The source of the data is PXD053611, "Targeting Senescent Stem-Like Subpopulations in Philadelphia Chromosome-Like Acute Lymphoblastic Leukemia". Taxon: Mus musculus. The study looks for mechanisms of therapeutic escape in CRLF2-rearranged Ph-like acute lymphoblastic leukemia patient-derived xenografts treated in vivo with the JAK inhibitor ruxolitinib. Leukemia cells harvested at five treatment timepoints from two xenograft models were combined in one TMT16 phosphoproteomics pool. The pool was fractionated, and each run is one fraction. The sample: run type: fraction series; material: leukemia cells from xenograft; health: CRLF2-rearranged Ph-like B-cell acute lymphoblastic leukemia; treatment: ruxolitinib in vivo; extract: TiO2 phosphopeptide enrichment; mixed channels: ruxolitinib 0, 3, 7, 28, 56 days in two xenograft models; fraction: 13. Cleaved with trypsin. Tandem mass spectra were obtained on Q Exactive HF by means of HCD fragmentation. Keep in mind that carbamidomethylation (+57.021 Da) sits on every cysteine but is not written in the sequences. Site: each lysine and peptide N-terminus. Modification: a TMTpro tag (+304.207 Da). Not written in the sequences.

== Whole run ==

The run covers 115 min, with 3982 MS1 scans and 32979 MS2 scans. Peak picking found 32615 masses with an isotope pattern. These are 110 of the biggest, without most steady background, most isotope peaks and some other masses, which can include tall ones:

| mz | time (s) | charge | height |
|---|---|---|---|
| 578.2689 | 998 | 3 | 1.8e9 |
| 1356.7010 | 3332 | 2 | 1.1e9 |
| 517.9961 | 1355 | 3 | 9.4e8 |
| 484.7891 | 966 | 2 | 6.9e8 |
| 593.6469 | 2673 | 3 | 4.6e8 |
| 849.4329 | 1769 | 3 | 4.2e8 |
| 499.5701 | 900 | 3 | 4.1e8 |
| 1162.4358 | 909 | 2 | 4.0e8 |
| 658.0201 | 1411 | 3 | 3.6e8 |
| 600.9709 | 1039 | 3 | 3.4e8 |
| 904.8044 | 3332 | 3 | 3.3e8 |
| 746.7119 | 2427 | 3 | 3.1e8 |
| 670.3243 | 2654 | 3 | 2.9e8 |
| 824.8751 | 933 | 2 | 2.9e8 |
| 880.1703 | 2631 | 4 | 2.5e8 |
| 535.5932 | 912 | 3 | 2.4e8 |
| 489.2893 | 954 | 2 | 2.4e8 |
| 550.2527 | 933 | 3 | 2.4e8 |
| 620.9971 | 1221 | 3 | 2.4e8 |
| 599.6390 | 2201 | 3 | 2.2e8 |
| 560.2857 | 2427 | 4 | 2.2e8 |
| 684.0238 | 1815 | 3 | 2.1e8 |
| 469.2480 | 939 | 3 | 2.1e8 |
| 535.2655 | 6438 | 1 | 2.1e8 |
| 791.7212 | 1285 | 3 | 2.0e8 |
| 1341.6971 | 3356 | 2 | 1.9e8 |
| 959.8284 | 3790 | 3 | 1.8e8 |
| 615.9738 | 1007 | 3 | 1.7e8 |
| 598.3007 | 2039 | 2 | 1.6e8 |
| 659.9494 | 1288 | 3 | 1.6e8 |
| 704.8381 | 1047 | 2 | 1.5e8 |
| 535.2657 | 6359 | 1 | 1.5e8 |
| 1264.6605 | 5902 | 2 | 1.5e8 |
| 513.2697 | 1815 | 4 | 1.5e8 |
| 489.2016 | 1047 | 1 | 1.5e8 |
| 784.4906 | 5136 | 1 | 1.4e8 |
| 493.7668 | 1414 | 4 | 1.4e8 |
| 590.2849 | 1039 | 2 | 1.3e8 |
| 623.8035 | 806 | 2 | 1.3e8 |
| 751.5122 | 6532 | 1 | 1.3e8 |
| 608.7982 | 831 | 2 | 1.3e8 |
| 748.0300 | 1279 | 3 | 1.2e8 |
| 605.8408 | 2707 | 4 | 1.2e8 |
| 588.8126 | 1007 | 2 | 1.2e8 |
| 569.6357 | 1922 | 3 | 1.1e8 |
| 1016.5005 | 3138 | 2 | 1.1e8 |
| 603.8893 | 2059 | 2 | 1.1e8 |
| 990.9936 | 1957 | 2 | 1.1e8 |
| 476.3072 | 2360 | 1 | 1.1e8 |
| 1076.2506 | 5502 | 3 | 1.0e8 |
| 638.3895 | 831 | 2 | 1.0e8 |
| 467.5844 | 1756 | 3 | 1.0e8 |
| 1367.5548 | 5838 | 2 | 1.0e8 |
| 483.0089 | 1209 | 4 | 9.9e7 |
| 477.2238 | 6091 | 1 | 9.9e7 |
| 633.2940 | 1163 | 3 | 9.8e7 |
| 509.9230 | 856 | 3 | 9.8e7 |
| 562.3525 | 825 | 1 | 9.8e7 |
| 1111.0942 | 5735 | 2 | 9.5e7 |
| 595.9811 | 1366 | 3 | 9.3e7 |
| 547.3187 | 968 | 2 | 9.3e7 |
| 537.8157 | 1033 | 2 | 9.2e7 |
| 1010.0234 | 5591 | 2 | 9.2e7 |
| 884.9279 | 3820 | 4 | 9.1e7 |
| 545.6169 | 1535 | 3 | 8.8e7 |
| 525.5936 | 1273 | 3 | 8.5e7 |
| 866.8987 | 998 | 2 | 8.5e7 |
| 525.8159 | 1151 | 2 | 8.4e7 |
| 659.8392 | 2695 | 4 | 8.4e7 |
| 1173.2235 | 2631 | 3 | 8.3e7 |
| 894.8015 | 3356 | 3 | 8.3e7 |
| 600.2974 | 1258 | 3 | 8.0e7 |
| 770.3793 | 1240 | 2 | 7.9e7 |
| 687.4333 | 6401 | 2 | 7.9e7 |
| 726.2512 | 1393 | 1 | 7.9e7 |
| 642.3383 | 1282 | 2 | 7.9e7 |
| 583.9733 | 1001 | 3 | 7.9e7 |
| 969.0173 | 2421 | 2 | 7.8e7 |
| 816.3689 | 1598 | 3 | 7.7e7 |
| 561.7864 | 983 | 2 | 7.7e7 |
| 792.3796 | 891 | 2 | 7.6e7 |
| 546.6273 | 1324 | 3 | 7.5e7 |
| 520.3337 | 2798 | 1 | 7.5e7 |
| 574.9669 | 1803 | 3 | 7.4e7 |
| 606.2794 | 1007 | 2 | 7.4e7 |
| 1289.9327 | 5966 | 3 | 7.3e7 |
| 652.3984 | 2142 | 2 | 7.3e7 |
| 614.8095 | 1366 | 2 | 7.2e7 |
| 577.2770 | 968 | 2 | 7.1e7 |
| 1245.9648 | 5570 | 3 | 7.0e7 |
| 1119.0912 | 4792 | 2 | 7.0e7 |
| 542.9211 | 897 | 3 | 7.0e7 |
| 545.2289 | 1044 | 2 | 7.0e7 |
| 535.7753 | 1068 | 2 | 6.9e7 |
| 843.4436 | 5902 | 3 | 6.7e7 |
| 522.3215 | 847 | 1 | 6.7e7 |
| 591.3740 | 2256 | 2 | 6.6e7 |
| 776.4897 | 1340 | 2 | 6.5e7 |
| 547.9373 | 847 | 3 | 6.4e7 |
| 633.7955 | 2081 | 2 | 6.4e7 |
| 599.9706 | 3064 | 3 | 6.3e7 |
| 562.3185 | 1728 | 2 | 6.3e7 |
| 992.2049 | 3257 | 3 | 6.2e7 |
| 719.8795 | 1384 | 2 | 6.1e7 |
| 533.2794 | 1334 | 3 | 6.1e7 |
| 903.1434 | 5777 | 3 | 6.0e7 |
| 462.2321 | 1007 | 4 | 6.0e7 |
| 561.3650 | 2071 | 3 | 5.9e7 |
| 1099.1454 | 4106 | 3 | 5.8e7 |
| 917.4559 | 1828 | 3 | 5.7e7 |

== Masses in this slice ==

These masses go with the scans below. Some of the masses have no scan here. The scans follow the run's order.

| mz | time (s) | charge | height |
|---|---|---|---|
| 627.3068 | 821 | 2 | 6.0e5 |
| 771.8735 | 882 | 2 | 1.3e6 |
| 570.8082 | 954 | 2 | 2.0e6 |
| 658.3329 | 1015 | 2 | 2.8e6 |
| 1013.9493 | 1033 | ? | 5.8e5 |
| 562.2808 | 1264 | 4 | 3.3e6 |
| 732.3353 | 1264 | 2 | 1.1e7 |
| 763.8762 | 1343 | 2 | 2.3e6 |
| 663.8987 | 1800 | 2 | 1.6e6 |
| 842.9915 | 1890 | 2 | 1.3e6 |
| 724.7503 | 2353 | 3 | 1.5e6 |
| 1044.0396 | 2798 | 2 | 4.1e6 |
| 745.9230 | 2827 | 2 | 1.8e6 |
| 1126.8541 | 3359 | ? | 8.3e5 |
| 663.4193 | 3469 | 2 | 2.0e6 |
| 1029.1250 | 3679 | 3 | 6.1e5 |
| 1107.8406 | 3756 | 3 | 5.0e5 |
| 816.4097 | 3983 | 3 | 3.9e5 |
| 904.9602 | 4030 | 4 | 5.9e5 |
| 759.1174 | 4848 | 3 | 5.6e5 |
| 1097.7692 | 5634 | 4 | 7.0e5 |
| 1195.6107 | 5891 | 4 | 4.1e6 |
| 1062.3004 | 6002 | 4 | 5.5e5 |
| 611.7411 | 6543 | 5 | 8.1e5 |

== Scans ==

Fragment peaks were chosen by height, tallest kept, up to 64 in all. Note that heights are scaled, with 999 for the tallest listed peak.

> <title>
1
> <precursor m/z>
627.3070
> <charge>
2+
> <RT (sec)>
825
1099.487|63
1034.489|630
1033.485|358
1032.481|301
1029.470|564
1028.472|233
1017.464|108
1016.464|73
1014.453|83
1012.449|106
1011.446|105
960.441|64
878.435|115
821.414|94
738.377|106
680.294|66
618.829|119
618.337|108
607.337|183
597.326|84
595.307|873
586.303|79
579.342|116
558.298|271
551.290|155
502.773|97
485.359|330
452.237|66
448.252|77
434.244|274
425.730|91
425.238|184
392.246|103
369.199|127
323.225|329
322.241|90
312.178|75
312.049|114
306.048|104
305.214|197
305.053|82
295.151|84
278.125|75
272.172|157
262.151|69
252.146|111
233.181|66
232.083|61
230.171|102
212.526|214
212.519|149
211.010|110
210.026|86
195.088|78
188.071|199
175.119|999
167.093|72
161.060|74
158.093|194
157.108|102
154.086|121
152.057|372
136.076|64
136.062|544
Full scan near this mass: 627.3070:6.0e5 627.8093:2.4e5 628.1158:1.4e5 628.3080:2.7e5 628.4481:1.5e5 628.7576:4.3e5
Best candidate: STNMM[Oxidation]GHR 95%; else STNM[Oxidation]MGHR 5%
These differ only in where the modification sits.
Assignments under the best match:
- 157.11: y1-18
- 158.09: y1-17
- 175.12: y1
- 295.15: y2-17
- 305.21: cleaved tag
- 312.18: y2
- 369.20: y3
- 392.25: b1
- 452.24: y4-64
- 579.34: a3
- 595.31: prec-64^2+
- 607.34: b3
- 738.38: b4
- 821.41: b5-64
- 878.44: b6-64

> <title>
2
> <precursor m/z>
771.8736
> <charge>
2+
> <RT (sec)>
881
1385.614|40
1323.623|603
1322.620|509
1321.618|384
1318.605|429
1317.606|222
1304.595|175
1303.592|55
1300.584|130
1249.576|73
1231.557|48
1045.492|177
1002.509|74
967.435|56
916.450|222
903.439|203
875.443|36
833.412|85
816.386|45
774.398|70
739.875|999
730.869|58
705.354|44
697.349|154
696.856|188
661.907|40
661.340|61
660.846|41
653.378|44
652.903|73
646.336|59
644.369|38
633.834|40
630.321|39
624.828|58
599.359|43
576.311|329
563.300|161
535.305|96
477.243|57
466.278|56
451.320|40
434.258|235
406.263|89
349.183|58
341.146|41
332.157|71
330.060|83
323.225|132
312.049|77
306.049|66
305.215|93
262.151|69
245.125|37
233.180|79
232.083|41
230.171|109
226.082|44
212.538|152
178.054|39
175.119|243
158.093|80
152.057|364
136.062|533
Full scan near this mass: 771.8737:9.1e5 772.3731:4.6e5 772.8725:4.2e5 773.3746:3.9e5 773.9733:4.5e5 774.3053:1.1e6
Best candidate: Q[Deamidated]EM[Oxidation]QEVQSSR 99%
Assignments:
- 158.09: y1-17
- 175.12: y1
- 245.13: y2-17
- 262.15: y2
- 305.22: cleaved tag
- 332.16: y3-17
- 349.18: y3
- 406.26: a1
- 434.26: b1
- 477.24: y4
- 535.31: a2
- 563.30: b2
- 576.31: y5
- 646.34: b3-64
- 705.35: y6
- 739.88: prec-64^2+
- 774.40: b4-64
- 816.39: y7-17
- 833.41: y7
- 903.44: b5-64
- 916.45: y8-64
- 967.44: b5
- 1002.51: b6-64
- 1045.49: y9-64

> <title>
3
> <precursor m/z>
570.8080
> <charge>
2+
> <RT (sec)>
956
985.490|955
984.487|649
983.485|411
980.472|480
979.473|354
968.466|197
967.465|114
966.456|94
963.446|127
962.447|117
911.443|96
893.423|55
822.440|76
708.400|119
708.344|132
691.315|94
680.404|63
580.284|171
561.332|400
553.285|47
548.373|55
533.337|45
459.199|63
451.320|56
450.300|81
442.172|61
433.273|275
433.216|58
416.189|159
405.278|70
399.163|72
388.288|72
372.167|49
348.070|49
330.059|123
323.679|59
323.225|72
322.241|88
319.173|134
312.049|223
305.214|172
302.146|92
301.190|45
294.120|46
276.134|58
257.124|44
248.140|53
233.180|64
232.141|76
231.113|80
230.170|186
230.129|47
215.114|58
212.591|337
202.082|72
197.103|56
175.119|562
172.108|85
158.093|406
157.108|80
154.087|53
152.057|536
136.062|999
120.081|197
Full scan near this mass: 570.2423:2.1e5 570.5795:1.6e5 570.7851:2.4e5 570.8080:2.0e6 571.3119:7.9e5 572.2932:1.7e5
Best candidate: QQFNSGR 99%
Assignments:
- 120.08: Imm-F
- 157.11: y1-18
- 158.09: y1-17
- 175.12: y1
- 215.11: y2-17
- 232.14: y2
- 302.15: y3-17
- 305.21: cleaved tag
- 319.17: y3
- 405.28: a1
- 416.19: y4-17
- 433.22: y4
- 433.27: b1
- 533.34: a2
- 561.33: b2
- 580.28: y5
- 680.40: a3
- 691.32: y6-17
- 708.34: y6
- 708.40: b3
- 822.44: b4

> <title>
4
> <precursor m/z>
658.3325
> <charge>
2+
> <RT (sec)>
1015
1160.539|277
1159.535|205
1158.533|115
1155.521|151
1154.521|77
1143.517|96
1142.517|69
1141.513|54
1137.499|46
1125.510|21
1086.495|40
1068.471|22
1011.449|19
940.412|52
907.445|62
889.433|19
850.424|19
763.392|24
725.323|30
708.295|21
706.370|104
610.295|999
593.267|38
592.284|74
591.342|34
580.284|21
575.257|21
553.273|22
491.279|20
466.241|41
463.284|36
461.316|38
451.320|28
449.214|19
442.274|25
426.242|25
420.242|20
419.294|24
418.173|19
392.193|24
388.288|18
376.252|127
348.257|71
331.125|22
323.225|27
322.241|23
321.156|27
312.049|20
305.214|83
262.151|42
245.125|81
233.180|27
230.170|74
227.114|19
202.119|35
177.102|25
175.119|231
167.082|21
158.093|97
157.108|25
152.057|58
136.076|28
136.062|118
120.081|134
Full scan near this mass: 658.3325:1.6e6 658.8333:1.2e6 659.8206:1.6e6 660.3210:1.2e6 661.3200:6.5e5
Best candidate: ASQDGSGFSR 99%
Assignments:
- 120.08: Imm-F
- 157.11: y1-18
- 158.09: y1-17
- 175.12: y1
- 245.13: y2-17
- 262.15: y2
- 305.21: cleaved tag
- 331.13: int. SQD
- 348.26: a1
- 376.25: b1
- 392.19: y3-17
- 449.21: y4-17
- 463.28: b2
- 466.24: y4
- 553.27: y5
- 591.34: b3
- 592.28: y6-18
- 593.27: y6-17
- 610.30: y6
- 706.37: b4
- 708.30: y7-17
- 725.32: y7
- 763.39: b5
- 850.42: b6
- 889.43: b7-18
- 907.45: b7
- 940.41: y9

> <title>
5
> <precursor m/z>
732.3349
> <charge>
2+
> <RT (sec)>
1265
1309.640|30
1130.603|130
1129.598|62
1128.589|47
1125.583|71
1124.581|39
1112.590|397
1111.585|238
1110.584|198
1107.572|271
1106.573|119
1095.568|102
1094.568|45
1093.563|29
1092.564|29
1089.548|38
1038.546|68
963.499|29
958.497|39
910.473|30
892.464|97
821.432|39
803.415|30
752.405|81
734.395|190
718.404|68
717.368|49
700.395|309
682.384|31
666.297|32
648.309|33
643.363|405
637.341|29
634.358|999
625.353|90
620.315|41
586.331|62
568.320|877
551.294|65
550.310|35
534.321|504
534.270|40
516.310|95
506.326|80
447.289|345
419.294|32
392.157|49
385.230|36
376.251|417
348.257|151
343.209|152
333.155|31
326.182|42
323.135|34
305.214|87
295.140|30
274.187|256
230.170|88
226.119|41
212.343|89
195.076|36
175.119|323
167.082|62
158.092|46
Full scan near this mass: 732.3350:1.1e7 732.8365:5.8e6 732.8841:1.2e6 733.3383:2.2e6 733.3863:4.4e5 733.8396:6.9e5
Best candidate: AASPS[Phospho]PQS[Phospho]VR 80%; else AAS[Phospho]PSPQS[Phospho]VR 15%
These differ only in where the modification sits.
Assignments under the best match:
- 158.09: y1-17
- 175.12: y1
- 226.12: int. PQ
- 274.19: y2
- 305.21: cleaved tag
- 343.21: y3-98
- 348.26: a1
- 376.25: b1
- 419.29: a2
- 447.29: b2
- 506.33: a3
- 516.31: b3-18
- 534.32: b3
- 568.32: y5-98
- 666.30: y5
- 700.40: b5-98

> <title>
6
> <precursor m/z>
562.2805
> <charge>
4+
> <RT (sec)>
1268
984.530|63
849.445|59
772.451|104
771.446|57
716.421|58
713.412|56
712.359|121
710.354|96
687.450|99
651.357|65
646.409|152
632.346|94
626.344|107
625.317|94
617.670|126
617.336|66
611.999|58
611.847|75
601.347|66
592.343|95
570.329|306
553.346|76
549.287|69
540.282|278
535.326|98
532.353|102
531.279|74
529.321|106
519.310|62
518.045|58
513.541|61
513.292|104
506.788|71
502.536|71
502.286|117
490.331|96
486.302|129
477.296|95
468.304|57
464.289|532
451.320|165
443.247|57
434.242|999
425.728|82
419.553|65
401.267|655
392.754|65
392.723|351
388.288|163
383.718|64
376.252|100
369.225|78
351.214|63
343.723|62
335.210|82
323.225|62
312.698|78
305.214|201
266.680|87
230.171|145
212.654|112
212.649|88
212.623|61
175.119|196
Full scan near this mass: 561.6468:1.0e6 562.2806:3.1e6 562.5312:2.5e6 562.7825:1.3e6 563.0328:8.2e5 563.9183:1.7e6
Best candidate: ARHDT[Phospho]PDTS[Phospho]PPRK 85%; else ARHDT[Phospho]PDT[Phospho]SPPRK 10%
These differ only in where the modification sits.
Assignments under the best match:
- 266.68: b2^2+
- 305.21: cleaved tag
- 335.21: b3^2+
- 351.21: int. PPR
- 376.25: b1
- 383.72: b4-18^2+
- 392.72: b4^2+
- 392.75: y4-17^2+
- 401.27: y4^2+
- 434.24: b5-98^2+
- 451.32: y1
- 486.30: y6-98^2+
- 532.35: b2
- 540.28: b7-98^2+
- 592.34: y8-98^2+
- 687.45: y3-17

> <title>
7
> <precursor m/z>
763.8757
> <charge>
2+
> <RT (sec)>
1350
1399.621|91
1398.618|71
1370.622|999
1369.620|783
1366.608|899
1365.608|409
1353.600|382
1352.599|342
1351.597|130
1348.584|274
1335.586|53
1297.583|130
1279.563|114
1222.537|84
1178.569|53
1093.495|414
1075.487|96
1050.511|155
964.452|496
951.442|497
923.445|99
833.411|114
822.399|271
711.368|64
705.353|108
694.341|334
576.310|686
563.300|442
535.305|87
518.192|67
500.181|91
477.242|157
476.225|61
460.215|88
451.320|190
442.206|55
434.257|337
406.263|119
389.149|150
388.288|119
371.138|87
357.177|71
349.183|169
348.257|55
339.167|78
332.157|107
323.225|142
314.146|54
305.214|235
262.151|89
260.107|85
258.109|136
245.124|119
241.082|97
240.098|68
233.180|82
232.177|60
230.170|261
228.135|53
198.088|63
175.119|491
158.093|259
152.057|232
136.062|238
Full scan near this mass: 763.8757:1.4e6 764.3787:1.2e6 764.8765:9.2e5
Compared with scan 2, the neutral mass is about 16.00 Da lighter. Shared peaks include that scan's b2, y1, y2, y3, y4, y5, y6 and y7. Moved by the same mass: scan 2's b5 to 951.44.
Best candidate: Q[Deamidated]EMQEVQSSR 99%
Assignments:
- 158.09: y1-17
- 175.12: y1
- 228.14: int. VQ
- 240.10: int. QE-18
- 245.12: y2-17
- 258.11: int. QE
- 260.11: int. MQ
- 262.15: y2
- 305.21: cleaved tag
- 332.16: y3-17
- 339.17: int. QEV-18
- 349.18: y3
- 357.18: int. QEV
- 371.14: int. EMQ-18
- 389.15: int. EMQ
- 406.26: a1
- 434.26: b1
- 460.22: y4-17
- 477.24: y4
- 518.19: int. EMQE
- 535.31: a2
- 563.30: b2
- 576.31: y5
- 694.34: b3
- 705.35: y6
- 822.40: b4
- 833.41: y7
- 923.45: a5
- 951.44: b5
- 964.45: y8
- 1050.51: b6
- 1075.49: y9-18
- 1093.50: y9
- 1178.57: b7

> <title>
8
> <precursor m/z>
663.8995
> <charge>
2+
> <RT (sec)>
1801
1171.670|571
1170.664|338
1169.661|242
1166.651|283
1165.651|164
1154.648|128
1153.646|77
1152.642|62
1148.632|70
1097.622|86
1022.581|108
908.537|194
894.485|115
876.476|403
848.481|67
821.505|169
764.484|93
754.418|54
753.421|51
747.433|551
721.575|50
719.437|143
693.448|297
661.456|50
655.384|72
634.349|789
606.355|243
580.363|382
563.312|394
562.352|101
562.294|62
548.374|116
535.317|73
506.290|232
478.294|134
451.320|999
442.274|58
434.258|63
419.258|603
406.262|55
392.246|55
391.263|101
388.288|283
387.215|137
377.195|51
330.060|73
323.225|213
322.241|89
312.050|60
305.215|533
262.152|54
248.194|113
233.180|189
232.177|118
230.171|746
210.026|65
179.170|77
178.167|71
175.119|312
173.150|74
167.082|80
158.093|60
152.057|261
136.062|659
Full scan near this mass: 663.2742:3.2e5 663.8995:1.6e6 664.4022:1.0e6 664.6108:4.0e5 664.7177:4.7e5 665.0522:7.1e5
Best candidate: SNGAIQ[Deamidated]K 99%
Assignments:
- 305.22: cleaved tag
- 392.25: b1
- 451.32: y1
- 478.29: a2
- 506.29: b2
- 535.32: a3
- 562.35: y2-18
- 563.31: b3
- 580.36: y2
- 606.36: a4
- 634.35: b4
- 655.38: prec-17^2+
- 693.45: y3
- 719.44: a5
- 747.43: b5
- 764.48: y4
- 821.51: y5
- 848.48: a6
- 876.48: b6

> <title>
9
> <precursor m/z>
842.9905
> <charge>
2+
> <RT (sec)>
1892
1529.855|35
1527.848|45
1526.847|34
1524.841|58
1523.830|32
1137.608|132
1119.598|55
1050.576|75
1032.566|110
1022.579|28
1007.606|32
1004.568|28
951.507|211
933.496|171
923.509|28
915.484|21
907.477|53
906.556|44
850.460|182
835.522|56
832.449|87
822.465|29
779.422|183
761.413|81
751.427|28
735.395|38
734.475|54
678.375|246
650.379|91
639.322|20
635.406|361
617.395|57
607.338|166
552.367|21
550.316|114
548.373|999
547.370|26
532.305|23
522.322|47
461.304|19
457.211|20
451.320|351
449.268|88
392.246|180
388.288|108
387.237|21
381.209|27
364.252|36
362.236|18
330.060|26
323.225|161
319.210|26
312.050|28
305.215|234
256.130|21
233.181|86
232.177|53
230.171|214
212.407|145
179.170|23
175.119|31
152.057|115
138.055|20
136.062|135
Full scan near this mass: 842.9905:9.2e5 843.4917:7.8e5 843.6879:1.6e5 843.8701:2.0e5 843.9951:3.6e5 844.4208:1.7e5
Best candidate: SGTGATATVSPK 99%
Assignments:
- 305.22: cleaved tag
- 364.25: a1
- 392.25: b1
- 449.27: b2
- 451.32: y1
- 522.32: a3
- 532.31: b3-18
- 548.37: y2
- 550.32: b3
- 607.34: b4
- 617.40: y3-18
- 635.41: y3
- 650.38: a5
- 678.38: b5
- 734.48: y4
- 751.43: a6
- 761.41: b6-18
- 779.42: b6
- 822.47: a7
- 832.45: b7-18
- 835.52: y5
- 850.46: b7
- 906.56: y6
- 923.51: a8
- 933.50: b8-18
- 951.51: b8
- 1007.61: y7
- 1022.58: a9
- 1032.57: b9-18
- 1050.58: b9
- 1119.60: b10-18
- 1137.61: b10

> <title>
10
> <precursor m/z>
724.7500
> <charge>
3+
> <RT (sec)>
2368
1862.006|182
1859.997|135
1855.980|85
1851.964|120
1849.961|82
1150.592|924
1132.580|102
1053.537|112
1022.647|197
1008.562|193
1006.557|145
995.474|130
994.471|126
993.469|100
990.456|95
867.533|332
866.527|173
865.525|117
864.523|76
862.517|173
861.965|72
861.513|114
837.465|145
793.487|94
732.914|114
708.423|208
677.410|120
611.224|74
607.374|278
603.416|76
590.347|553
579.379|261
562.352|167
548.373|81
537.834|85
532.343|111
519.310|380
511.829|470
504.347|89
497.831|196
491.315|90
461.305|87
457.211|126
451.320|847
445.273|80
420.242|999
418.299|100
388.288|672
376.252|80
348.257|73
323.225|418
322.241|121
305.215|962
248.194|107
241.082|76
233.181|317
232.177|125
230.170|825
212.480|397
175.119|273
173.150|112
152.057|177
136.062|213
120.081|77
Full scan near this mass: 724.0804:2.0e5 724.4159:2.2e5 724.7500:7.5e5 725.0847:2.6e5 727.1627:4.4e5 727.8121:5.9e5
Best candidate: DVAKPSEEEQK 99%
Assignments:
- 305.22: cleaved tag
- 420.24: b1
- 451.32: y1
- 491.32: a2
- 511.83: b4^2+
- 519.31: b2
- 562.35: a3
- 579.38: y2
- 590.35: b3
- 603.42: int. VAK
- 708.42: y3
- 732.91: b8^2+
- 837.47: y4
- 1022.65: b4
- 1053.54: y6
- 1132.58: y7-18
- 1150.59: y7

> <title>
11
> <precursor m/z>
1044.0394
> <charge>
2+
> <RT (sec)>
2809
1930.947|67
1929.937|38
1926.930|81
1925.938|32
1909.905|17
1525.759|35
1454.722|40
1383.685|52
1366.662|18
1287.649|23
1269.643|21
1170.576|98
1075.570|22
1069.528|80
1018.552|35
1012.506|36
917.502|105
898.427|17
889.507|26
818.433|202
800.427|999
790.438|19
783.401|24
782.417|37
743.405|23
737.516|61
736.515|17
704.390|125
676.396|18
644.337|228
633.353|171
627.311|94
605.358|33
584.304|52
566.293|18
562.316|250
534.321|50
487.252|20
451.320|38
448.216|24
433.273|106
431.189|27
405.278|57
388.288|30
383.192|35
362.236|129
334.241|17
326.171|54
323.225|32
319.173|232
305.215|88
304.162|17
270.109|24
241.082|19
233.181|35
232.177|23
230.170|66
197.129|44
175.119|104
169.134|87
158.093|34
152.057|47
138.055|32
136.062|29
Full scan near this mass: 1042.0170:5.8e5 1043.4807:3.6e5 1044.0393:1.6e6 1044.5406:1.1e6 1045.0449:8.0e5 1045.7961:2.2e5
Best candidate: GAEAANVTGPDGVPVEGSR 99%
Assignments:
- 158.09: y1-17
- 169.13: int. VP-28
- 175.12: y1
- 197.13: int. VP
- 270.11: int. GPD
- 305.22: cleaved tag
- 319.17: y3
- 326.17: int. PVE
- 334.24: a1
- 362.24: b1
- 383.19: int. PVEG
- 405.28: a2
- 431.19: y4-17
- 433.27: b2
- 448.22: y4
- 534.32: a3
- 562.32: b3
- 605.36: a4
- 627.31: y6-17
- 633.35: b4
- 644.34: y6
- 676.40: a5
- 704.39: b5
- 743.41: y7
- 782.42: y8-18
- 783.40: y8-17
- 790.44: a6
- 800.43: y8
- 818.43: b6
- 889.51: a7
- 898.43: y9-17
- 917.50: b7
- 1012.51: y10
- 1018.55: b8
- 1069.53: y11
- 1075.57: b9
- 1170.58: y12
- 1269.64: y13
- 1287.65: b11
- 1366.66: y14-17
- 1383.69: y14
- 1454.72: y15
- 1525.76: y16

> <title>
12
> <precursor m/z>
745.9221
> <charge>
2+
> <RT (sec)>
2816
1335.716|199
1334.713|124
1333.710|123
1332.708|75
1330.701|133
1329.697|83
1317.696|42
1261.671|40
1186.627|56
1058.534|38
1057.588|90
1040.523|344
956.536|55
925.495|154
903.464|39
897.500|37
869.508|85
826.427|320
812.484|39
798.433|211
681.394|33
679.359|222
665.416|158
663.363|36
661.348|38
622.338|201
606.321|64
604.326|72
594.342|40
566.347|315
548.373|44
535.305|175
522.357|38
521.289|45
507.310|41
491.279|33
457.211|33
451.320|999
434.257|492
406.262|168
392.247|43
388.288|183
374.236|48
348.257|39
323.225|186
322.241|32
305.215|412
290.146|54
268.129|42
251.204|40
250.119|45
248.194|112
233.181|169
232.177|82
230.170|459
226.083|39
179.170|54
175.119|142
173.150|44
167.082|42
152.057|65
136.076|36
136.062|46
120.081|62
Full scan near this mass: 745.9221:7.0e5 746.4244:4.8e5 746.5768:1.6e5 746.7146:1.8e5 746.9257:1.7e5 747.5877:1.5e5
Best candidate: ETSGFVDK 99%
Assignments:
- 120.08: Imm-F
- 305.22: cleaved tag
- 406.26: a1
- 434.26: b1
- 451.32: y1
- 507.31: a2
- 535.31: b2
- 566.35: y2
- 594.34: a3
- 604.33: b3-18
- 622.34: b3
- 661.35: b4-18
- 665.42: y3
- 679.36: b4
- 798.43: a5
- 812.48: y4
- 826.43: b5
- 869.51: y5
- 897.50: a6
- 925.50: b6
- 956.54: y6
- 1040.52: b7
- 1057.59: y7

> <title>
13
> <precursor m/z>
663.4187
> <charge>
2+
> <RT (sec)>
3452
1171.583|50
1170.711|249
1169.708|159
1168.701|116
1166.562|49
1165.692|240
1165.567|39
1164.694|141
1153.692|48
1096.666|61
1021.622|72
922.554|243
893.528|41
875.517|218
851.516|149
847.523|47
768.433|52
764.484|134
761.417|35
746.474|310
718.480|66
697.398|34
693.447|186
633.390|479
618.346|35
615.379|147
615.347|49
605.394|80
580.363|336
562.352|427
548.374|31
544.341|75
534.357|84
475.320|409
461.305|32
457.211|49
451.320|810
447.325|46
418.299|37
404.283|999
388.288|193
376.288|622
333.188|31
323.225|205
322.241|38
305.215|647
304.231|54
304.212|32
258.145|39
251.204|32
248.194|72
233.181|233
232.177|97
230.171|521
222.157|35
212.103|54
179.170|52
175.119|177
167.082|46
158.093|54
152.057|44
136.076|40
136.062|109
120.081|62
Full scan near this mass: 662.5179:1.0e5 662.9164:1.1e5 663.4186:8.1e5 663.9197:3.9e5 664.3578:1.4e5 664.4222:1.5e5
Best candidate: VASALEK 99%
Assignments:
- 305.22: cleaved tag
- 376.29: a1
- 404.28: b1
- 447.33: a2
- 451.32: y1
- 475.32: b2
- 534.36: a3
- 544.34: b3-18
- 562.35: b3
- 580.36: y2
- 605.39: a4
- 615.38: b4-18
- 633.39: b4
- 693.45: y3
- 718.48: a5
- 746.47: b5
- 764.48: y4
- 847.52: a6
- 851.52: y5
- 875.52: b6
- 922.55: y6

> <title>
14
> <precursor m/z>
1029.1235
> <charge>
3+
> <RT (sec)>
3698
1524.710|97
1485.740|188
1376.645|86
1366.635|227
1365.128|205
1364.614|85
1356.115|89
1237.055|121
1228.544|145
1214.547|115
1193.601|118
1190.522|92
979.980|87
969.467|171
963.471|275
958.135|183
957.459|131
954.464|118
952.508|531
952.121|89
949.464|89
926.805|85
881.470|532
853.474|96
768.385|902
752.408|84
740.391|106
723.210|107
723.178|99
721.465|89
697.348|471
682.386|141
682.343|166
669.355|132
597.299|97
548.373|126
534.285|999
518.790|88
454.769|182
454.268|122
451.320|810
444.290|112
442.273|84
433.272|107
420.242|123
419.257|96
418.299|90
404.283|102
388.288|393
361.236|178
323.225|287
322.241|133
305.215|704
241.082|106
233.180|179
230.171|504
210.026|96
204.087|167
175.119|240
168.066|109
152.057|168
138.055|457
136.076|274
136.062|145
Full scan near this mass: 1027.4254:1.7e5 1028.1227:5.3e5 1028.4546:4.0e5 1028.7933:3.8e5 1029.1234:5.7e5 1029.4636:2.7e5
Best candidate: GGDYALAPGSQ[Deamidated]S[Phospho]S[Phospho]EM[Oxidation]SLRDCKA 40%; else GGDYALAPGSQSS[Phospho]EM[Oxidation]S[Phospho]LRDCKA picked at isotope +1 15%; else GGDYALAPGSQS[Phospho]SEM[Oxidation]S[Phospho]LRDCKA picked at isotope +1 10%; else GGDYALAPGSQS[Phospho]S[Phospho]EM[Oxidation]SLRDCKA picked at isotope +1 10%
Assignments under the best match:
- 136.08: Imm-Y
- 305.22: cleaved tag
- 419.26: b2
- 534.29: b3
- 669.36: a4
- 682.39: y3
- 697.35: b4
- 740.39: a5
- 768.39: b5
- 853.47: a6
- 881.47: b6
- 952.51: b7

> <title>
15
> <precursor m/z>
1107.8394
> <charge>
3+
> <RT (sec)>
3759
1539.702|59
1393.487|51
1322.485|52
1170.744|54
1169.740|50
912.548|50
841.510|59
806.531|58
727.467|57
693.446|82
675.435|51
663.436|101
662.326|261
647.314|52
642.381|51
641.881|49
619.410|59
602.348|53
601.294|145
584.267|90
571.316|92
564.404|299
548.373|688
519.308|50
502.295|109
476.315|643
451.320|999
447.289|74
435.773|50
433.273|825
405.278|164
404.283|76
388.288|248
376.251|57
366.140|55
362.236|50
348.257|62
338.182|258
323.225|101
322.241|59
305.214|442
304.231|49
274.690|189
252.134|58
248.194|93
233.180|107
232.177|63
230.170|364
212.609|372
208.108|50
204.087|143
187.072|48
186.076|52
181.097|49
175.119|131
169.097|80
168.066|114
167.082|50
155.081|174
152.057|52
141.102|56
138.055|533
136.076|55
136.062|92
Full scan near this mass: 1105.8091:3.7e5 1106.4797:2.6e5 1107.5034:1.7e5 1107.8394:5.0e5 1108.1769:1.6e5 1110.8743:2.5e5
Best candidate: unassigned

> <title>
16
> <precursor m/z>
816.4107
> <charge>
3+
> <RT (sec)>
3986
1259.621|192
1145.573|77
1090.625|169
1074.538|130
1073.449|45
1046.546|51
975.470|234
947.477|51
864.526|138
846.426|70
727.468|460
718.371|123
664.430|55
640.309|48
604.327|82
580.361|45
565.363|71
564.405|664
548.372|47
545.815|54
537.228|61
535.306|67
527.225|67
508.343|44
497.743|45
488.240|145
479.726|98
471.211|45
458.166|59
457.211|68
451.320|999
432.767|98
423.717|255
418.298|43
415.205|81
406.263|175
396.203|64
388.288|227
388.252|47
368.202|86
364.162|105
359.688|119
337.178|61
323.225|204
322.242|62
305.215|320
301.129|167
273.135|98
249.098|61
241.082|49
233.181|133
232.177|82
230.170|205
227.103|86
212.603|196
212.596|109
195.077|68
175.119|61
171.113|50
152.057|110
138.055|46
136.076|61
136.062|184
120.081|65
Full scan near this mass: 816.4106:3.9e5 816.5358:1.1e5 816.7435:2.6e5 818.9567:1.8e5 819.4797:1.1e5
Best candidate: TES[Phospho]NQEVANPEHYIK 98%
Assignments:
- 136.08: Imm-Y
- 171.11: int. VA
- 227.10: int. PE
- 273.14: int. HY-28
- 301.13: int. HY
- 305.22: cleaved tag
- 364.16: int. PEH
- 406.26: b1
- 432.77: y4^2+
- 451.32: y1
- 527.23: int. PEHY
- 535.31: b2
- 545.82: y6^2+
- 564.41: y2
- 604.33: b3-98
- 640.31: int. PEHYI
- 718.37: b4-98
- 727.47: y3
- 846.43: b5-98
- 864.53: y4
- 975.47: b6-98
- 1073.45: b6
- 1074.54: b7-98
- 1090.63: y6
- 1145.57: b8-98
- 1259.62: b9-98

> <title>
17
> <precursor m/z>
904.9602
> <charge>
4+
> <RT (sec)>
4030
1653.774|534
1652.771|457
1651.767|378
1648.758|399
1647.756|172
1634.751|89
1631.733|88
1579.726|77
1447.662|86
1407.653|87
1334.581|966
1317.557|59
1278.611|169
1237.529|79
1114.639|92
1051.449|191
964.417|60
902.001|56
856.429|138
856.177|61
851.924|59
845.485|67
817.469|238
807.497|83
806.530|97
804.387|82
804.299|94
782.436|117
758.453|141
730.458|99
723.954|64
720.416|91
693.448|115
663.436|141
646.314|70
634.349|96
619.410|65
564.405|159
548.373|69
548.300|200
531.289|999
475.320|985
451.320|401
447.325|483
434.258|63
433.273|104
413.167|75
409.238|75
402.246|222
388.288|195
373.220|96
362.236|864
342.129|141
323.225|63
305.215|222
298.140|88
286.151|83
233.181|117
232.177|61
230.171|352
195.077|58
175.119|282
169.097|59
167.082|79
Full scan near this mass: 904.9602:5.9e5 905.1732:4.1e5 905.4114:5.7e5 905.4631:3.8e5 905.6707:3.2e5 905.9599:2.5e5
Best candidate: NQSPAEAEKPAASTS[Phospho]PSCPSLPPHLPTR picked at isotope +1 25%; else NQSPAEAEKPAAS[Phospho]TSPSCPSLPPHLPTR picked at isotope +1 10%; else NQSPAEAEKPAASTSPS[Phospho]CPSLPPHLPTR picked at isotope +1 10%; else NQSPAEAEKPAAST[Phospho]SPSCPSLPPHLPTR picked at isotope +1 5%
These differ only in where the modification sits.
Assignments under the best match:
- 175.12: y1
- 305.22: cleaved tag
- 373.22: y3
- 409.24: y7^2+
- 634.35: b3
- 720.42: y6
- 782.44: b9^2+
- 817.47: y7
- 902.00: b12^2+
- 1114.64: y10

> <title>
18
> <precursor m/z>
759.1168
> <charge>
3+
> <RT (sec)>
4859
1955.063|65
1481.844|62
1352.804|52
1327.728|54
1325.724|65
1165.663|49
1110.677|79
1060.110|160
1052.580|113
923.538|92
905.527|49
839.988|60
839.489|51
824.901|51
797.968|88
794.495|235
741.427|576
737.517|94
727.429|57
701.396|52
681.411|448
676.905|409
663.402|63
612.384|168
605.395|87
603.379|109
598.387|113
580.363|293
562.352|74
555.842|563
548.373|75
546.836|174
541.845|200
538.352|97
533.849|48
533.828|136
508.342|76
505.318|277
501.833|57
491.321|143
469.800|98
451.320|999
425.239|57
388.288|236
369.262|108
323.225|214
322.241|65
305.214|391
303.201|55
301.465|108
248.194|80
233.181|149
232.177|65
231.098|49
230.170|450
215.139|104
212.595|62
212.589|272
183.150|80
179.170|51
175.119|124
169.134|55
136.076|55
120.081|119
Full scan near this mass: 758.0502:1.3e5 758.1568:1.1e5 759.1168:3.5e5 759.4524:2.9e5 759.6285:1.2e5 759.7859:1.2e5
Best candidate: KSGGATIEELTEK 99%
Assignments:
- 215.14: int. TI
- 231.10: int. TE
- 305.21: cleaved tag
- 369.26: b1^2+
- 451.32: y1
- 469.80: b4^2+
- 505.32: b5^2+
- 546.84: b6-18^2+
- 555.84: b6^2+
- 562.35: y2-18
- 580.36: y2
- 603.38: b7-18^2+
- 612.38: b7^2+
- 663.40: y3-18
- 676.91: b8^2+
- 681.41: y3
- 737.52: b1
- 741.43: b9^2+
- 794.50: y4
- 797.97: b10^2+
- 839.49: b11-18^2+
- 839.99: b11-18^2+ isotope
- 905.53: y5-18
- 923.54: y5
- 1052.58: y6
- 1110.68: b6
- 1165.66: y7
- 1352.80: b8
- 1481.84: b9

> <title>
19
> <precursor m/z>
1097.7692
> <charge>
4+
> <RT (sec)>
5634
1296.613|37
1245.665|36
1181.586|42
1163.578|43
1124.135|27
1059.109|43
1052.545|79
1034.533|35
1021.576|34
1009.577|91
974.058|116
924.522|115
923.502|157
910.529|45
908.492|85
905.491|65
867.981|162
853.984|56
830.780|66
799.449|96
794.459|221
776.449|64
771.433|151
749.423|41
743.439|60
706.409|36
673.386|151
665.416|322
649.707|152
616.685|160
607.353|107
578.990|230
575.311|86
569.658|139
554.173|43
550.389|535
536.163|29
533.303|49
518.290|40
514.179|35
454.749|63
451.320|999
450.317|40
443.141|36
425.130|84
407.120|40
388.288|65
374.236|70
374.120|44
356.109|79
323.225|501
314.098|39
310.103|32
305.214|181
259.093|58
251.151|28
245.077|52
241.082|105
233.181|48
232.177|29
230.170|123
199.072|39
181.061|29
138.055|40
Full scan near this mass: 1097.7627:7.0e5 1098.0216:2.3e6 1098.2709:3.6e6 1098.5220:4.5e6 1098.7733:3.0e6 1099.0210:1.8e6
Best candidate: no reliable match

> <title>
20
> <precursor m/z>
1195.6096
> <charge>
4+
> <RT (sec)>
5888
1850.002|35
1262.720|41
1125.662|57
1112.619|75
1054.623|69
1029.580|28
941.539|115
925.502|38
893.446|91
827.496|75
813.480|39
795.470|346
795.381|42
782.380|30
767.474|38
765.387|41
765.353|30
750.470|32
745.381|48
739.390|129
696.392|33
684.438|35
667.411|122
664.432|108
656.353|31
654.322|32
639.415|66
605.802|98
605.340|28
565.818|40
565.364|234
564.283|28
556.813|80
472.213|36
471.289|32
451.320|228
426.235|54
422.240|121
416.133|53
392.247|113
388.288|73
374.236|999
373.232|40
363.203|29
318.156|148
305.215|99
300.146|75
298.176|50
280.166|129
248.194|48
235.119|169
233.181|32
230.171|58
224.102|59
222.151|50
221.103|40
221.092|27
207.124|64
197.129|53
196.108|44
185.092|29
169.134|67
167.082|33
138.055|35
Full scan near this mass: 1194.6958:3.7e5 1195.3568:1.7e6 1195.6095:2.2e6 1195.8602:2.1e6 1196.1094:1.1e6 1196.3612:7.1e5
Best candidate: S[Phospho]PPVQPHT[Phospho]PVTISLGTAPSLQNNQPVEFNHAINYVNK picked at isotope +2 60%; else S[Phospho]PPVQPHTPVTIS[Phospho]LGTAPSLQNNQPVEFNHAINYVNK picked at isotope +2 10%; else S[Phospho]PPVQPHTPVTISLGTAPS[Phospho]LQNNQPVEFNHAINYVNK picked at isotope +2 5%
These differ only in where the modification sits.
Assignments under the best match:
- 280.17: int. PVT-18
- 298.18: int. PVT
- 305.22: cleaved tag
- 416.13: int. PHT[Phospho]
- 422.24: int. PPVQ
- 426.24: int. PSLQ
- 451.32: y1
- 471.29: b2-98
- 472.21: b1
- 564.28: b7^2+
- 565.36: y2
- 605.80: b8-98^2+
- 654.32: b9-98^2+
- 656.35: int. PPVQPH
- 664.43: y3
- 667.41: b4-98
- 765.39: b4
- 795.47: b5-98
- 827.50: y4
- 893.45: b5
- 941.54: y5
- 1029.58: b7-98
- 1054.62: y6
- 1125.66: y7
- 1262.72: y8

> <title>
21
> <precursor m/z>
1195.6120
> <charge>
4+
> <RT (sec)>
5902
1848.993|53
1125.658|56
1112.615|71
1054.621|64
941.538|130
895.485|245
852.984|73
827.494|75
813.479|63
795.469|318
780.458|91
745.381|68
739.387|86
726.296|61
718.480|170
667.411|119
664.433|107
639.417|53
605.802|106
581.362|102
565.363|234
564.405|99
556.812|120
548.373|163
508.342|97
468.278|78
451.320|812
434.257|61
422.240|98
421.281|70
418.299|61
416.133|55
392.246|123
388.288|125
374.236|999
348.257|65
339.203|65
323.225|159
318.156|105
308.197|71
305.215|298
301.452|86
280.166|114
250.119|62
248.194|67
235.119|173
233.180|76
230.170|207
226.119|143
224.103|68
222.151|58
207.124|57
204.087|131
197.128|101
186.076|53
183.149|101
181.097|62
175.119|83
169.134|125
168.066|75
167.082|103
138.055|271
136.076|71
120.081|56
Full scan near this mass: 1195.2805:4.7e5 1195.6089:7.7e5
Best candidate: S[Phospho]PPVQPHT[Phospho]PVTISLGTAPSLQNNQPVEFNHAINYVNK picked at isotope +2 45%; else SPPVQPHT[Phospho]PVTIS[Phospho]LGTAPSLQNNQPVEFNHAINYVNK picked at isotope +2 10%; else SPPVQPHT[Phospho]PVTISLGTAPS[Phospho]LQNNQPVEFNHAINYVNK picked at isotope +2 10%; else SPPVQPHT[Phospho]PVT[Phospho]ISLGTAPSLQNNQPVEFNHAINYVNK picked at isotope +2 5%
These differ only in where the modification sits.
Assignments under the best match:
- 120.08: Imm-F
- 136.08: Imm-Y
- 305.22: cleaved tag
- 416.13: int. PHT[Phospho]
- 422.24: int. PPVQ
- 451.32: y1
- 565.36: y2
- 605.80: b8-98^2+
- 664.43: y3
- 667.41: b4-98
- 795.47: b5-98
- 827.49: y4
- 941.54: y5
- 1054.62: y6
- 1125.66: y7
- 1848.99: y13

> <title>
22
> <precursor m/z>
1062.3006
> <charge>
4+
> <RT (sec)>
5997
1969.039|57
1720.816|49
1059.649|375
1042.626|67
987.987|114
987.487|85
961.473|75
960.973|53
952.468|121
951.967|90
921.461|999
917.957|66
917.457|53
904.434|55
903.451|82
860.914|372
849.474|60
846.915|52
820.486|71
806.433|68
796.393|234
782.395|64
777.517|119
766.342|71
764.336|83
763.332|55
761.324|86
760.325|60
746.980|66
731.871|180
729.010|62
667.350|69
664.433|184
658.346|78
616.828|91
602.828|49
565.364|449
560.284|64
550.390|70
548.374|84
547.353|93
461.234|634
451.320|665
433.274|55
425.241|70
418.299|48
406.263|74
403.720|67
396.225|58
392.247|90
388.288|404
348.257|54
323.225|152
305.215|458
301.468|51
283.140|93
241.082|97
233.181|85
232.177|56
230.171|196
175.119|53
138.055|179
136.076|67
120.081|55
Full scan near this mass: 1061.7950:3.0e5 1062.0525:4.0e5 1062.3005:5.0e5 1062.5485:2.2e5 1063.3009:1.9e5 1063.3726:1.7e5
Best candidate: SREEDPTLTEEEISAMYSSVNKP[Oxidation]GQSAHKP 65%; else SREEDPTLTEEEISAM[Oxidation]YSSVNKPGQSAHKP 20%
These differ only in where the modification sits.
Assignments under the best match:
- 136.08: Imm-Y
- 305.22: cleaved tag
- 392.25: b1
- 403.72: b4^2+
- 461.23: b5^2+
- 547.35: int. NK
- 548.37: y2
- 560.28: b7^2+
- 616.83: b8^2+
- 658.35: b9-18^2+
- 667.35: b9^2+
- 731.87: b10^2+
- 796.39: b11^2+
- 806.43: b4
- 860.91: b12^2+
- 903.45: b5-18
- 904.43: b5-17
- 917.46: b13^2+
- 917.96: b13^2+ isotope
- 921.46: b5
- 951.97: b14-18^2+
- 952.47: b14-17^2+
- 960.97: b14^2+
- 961.47: b14^2+ isotope
- 987.49: b15-18^2+
- 987.99: b15-17^2+
- 1720.82: b12

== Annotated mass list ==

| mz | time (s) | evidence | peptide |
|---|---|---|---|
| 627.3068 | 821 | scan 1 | STNMM[Oxidation]GHR (site uncertain) |
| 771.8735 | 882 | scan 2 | Q[Deamidated]EM[Oxidation]QEVQSSR |
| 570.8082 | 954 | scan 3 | QQFNSGR |
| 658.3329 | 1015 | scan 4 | ASQDGSGFSR |
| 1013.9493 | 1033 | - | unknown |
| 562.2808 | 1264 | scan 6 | ARHDT[Phospho]PDTS[Phospho]PPRK (site uncertain) |
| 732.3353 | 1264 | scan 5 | AASPS[Phospho]PQS[Phospho]VR (site uncertain) |
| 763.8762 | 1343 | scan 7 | Q[Deamidated]EMQEVQSSR |
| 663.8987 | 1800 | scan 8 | SNGAIQ[Deamidated]K |
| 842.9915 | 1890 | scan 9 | SGTGATATVSPK |
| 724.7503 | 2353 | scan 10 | DVAKPSEEEQK |
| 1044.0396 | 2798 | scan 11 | GAEAANVTGPDGVPVEGSR |
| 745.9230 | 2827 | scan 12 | ETSGFVDK |
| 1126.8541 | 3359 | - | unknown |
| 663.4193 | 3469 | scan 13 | VASALEK |
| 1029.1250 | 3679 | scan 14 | GGDYALAPGSQ[Deamidated]S[Phospho]S[Phospho]EM[Oxidation]SLRDCKA (only a guess) |
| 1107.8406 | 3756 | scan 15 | unknown |
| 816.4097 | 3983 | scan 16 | TES[Phospho]NQEVANPEHYIK |
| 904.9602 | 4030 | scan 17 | NQSPAEAEKPAASTS[Phospho]PSCPSLPPHLPTR picked at isotope +1 (only a guess) |
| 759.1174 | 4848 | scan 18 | KSGGATIEELTEK |
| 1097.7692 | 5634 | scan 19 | unknown |
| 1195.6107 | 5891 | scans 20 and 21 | S[Phospho]PPVQPHT[Phospho]PVTISLGTAPSLQNNQPVEFNHAINYVNK picked at isotope +2 (uncertain) |
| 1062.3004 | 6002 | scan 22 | SREEDPTLTEEEISAMYSSVNKP[Oxidation]GQSAHKP (site uncertain) |
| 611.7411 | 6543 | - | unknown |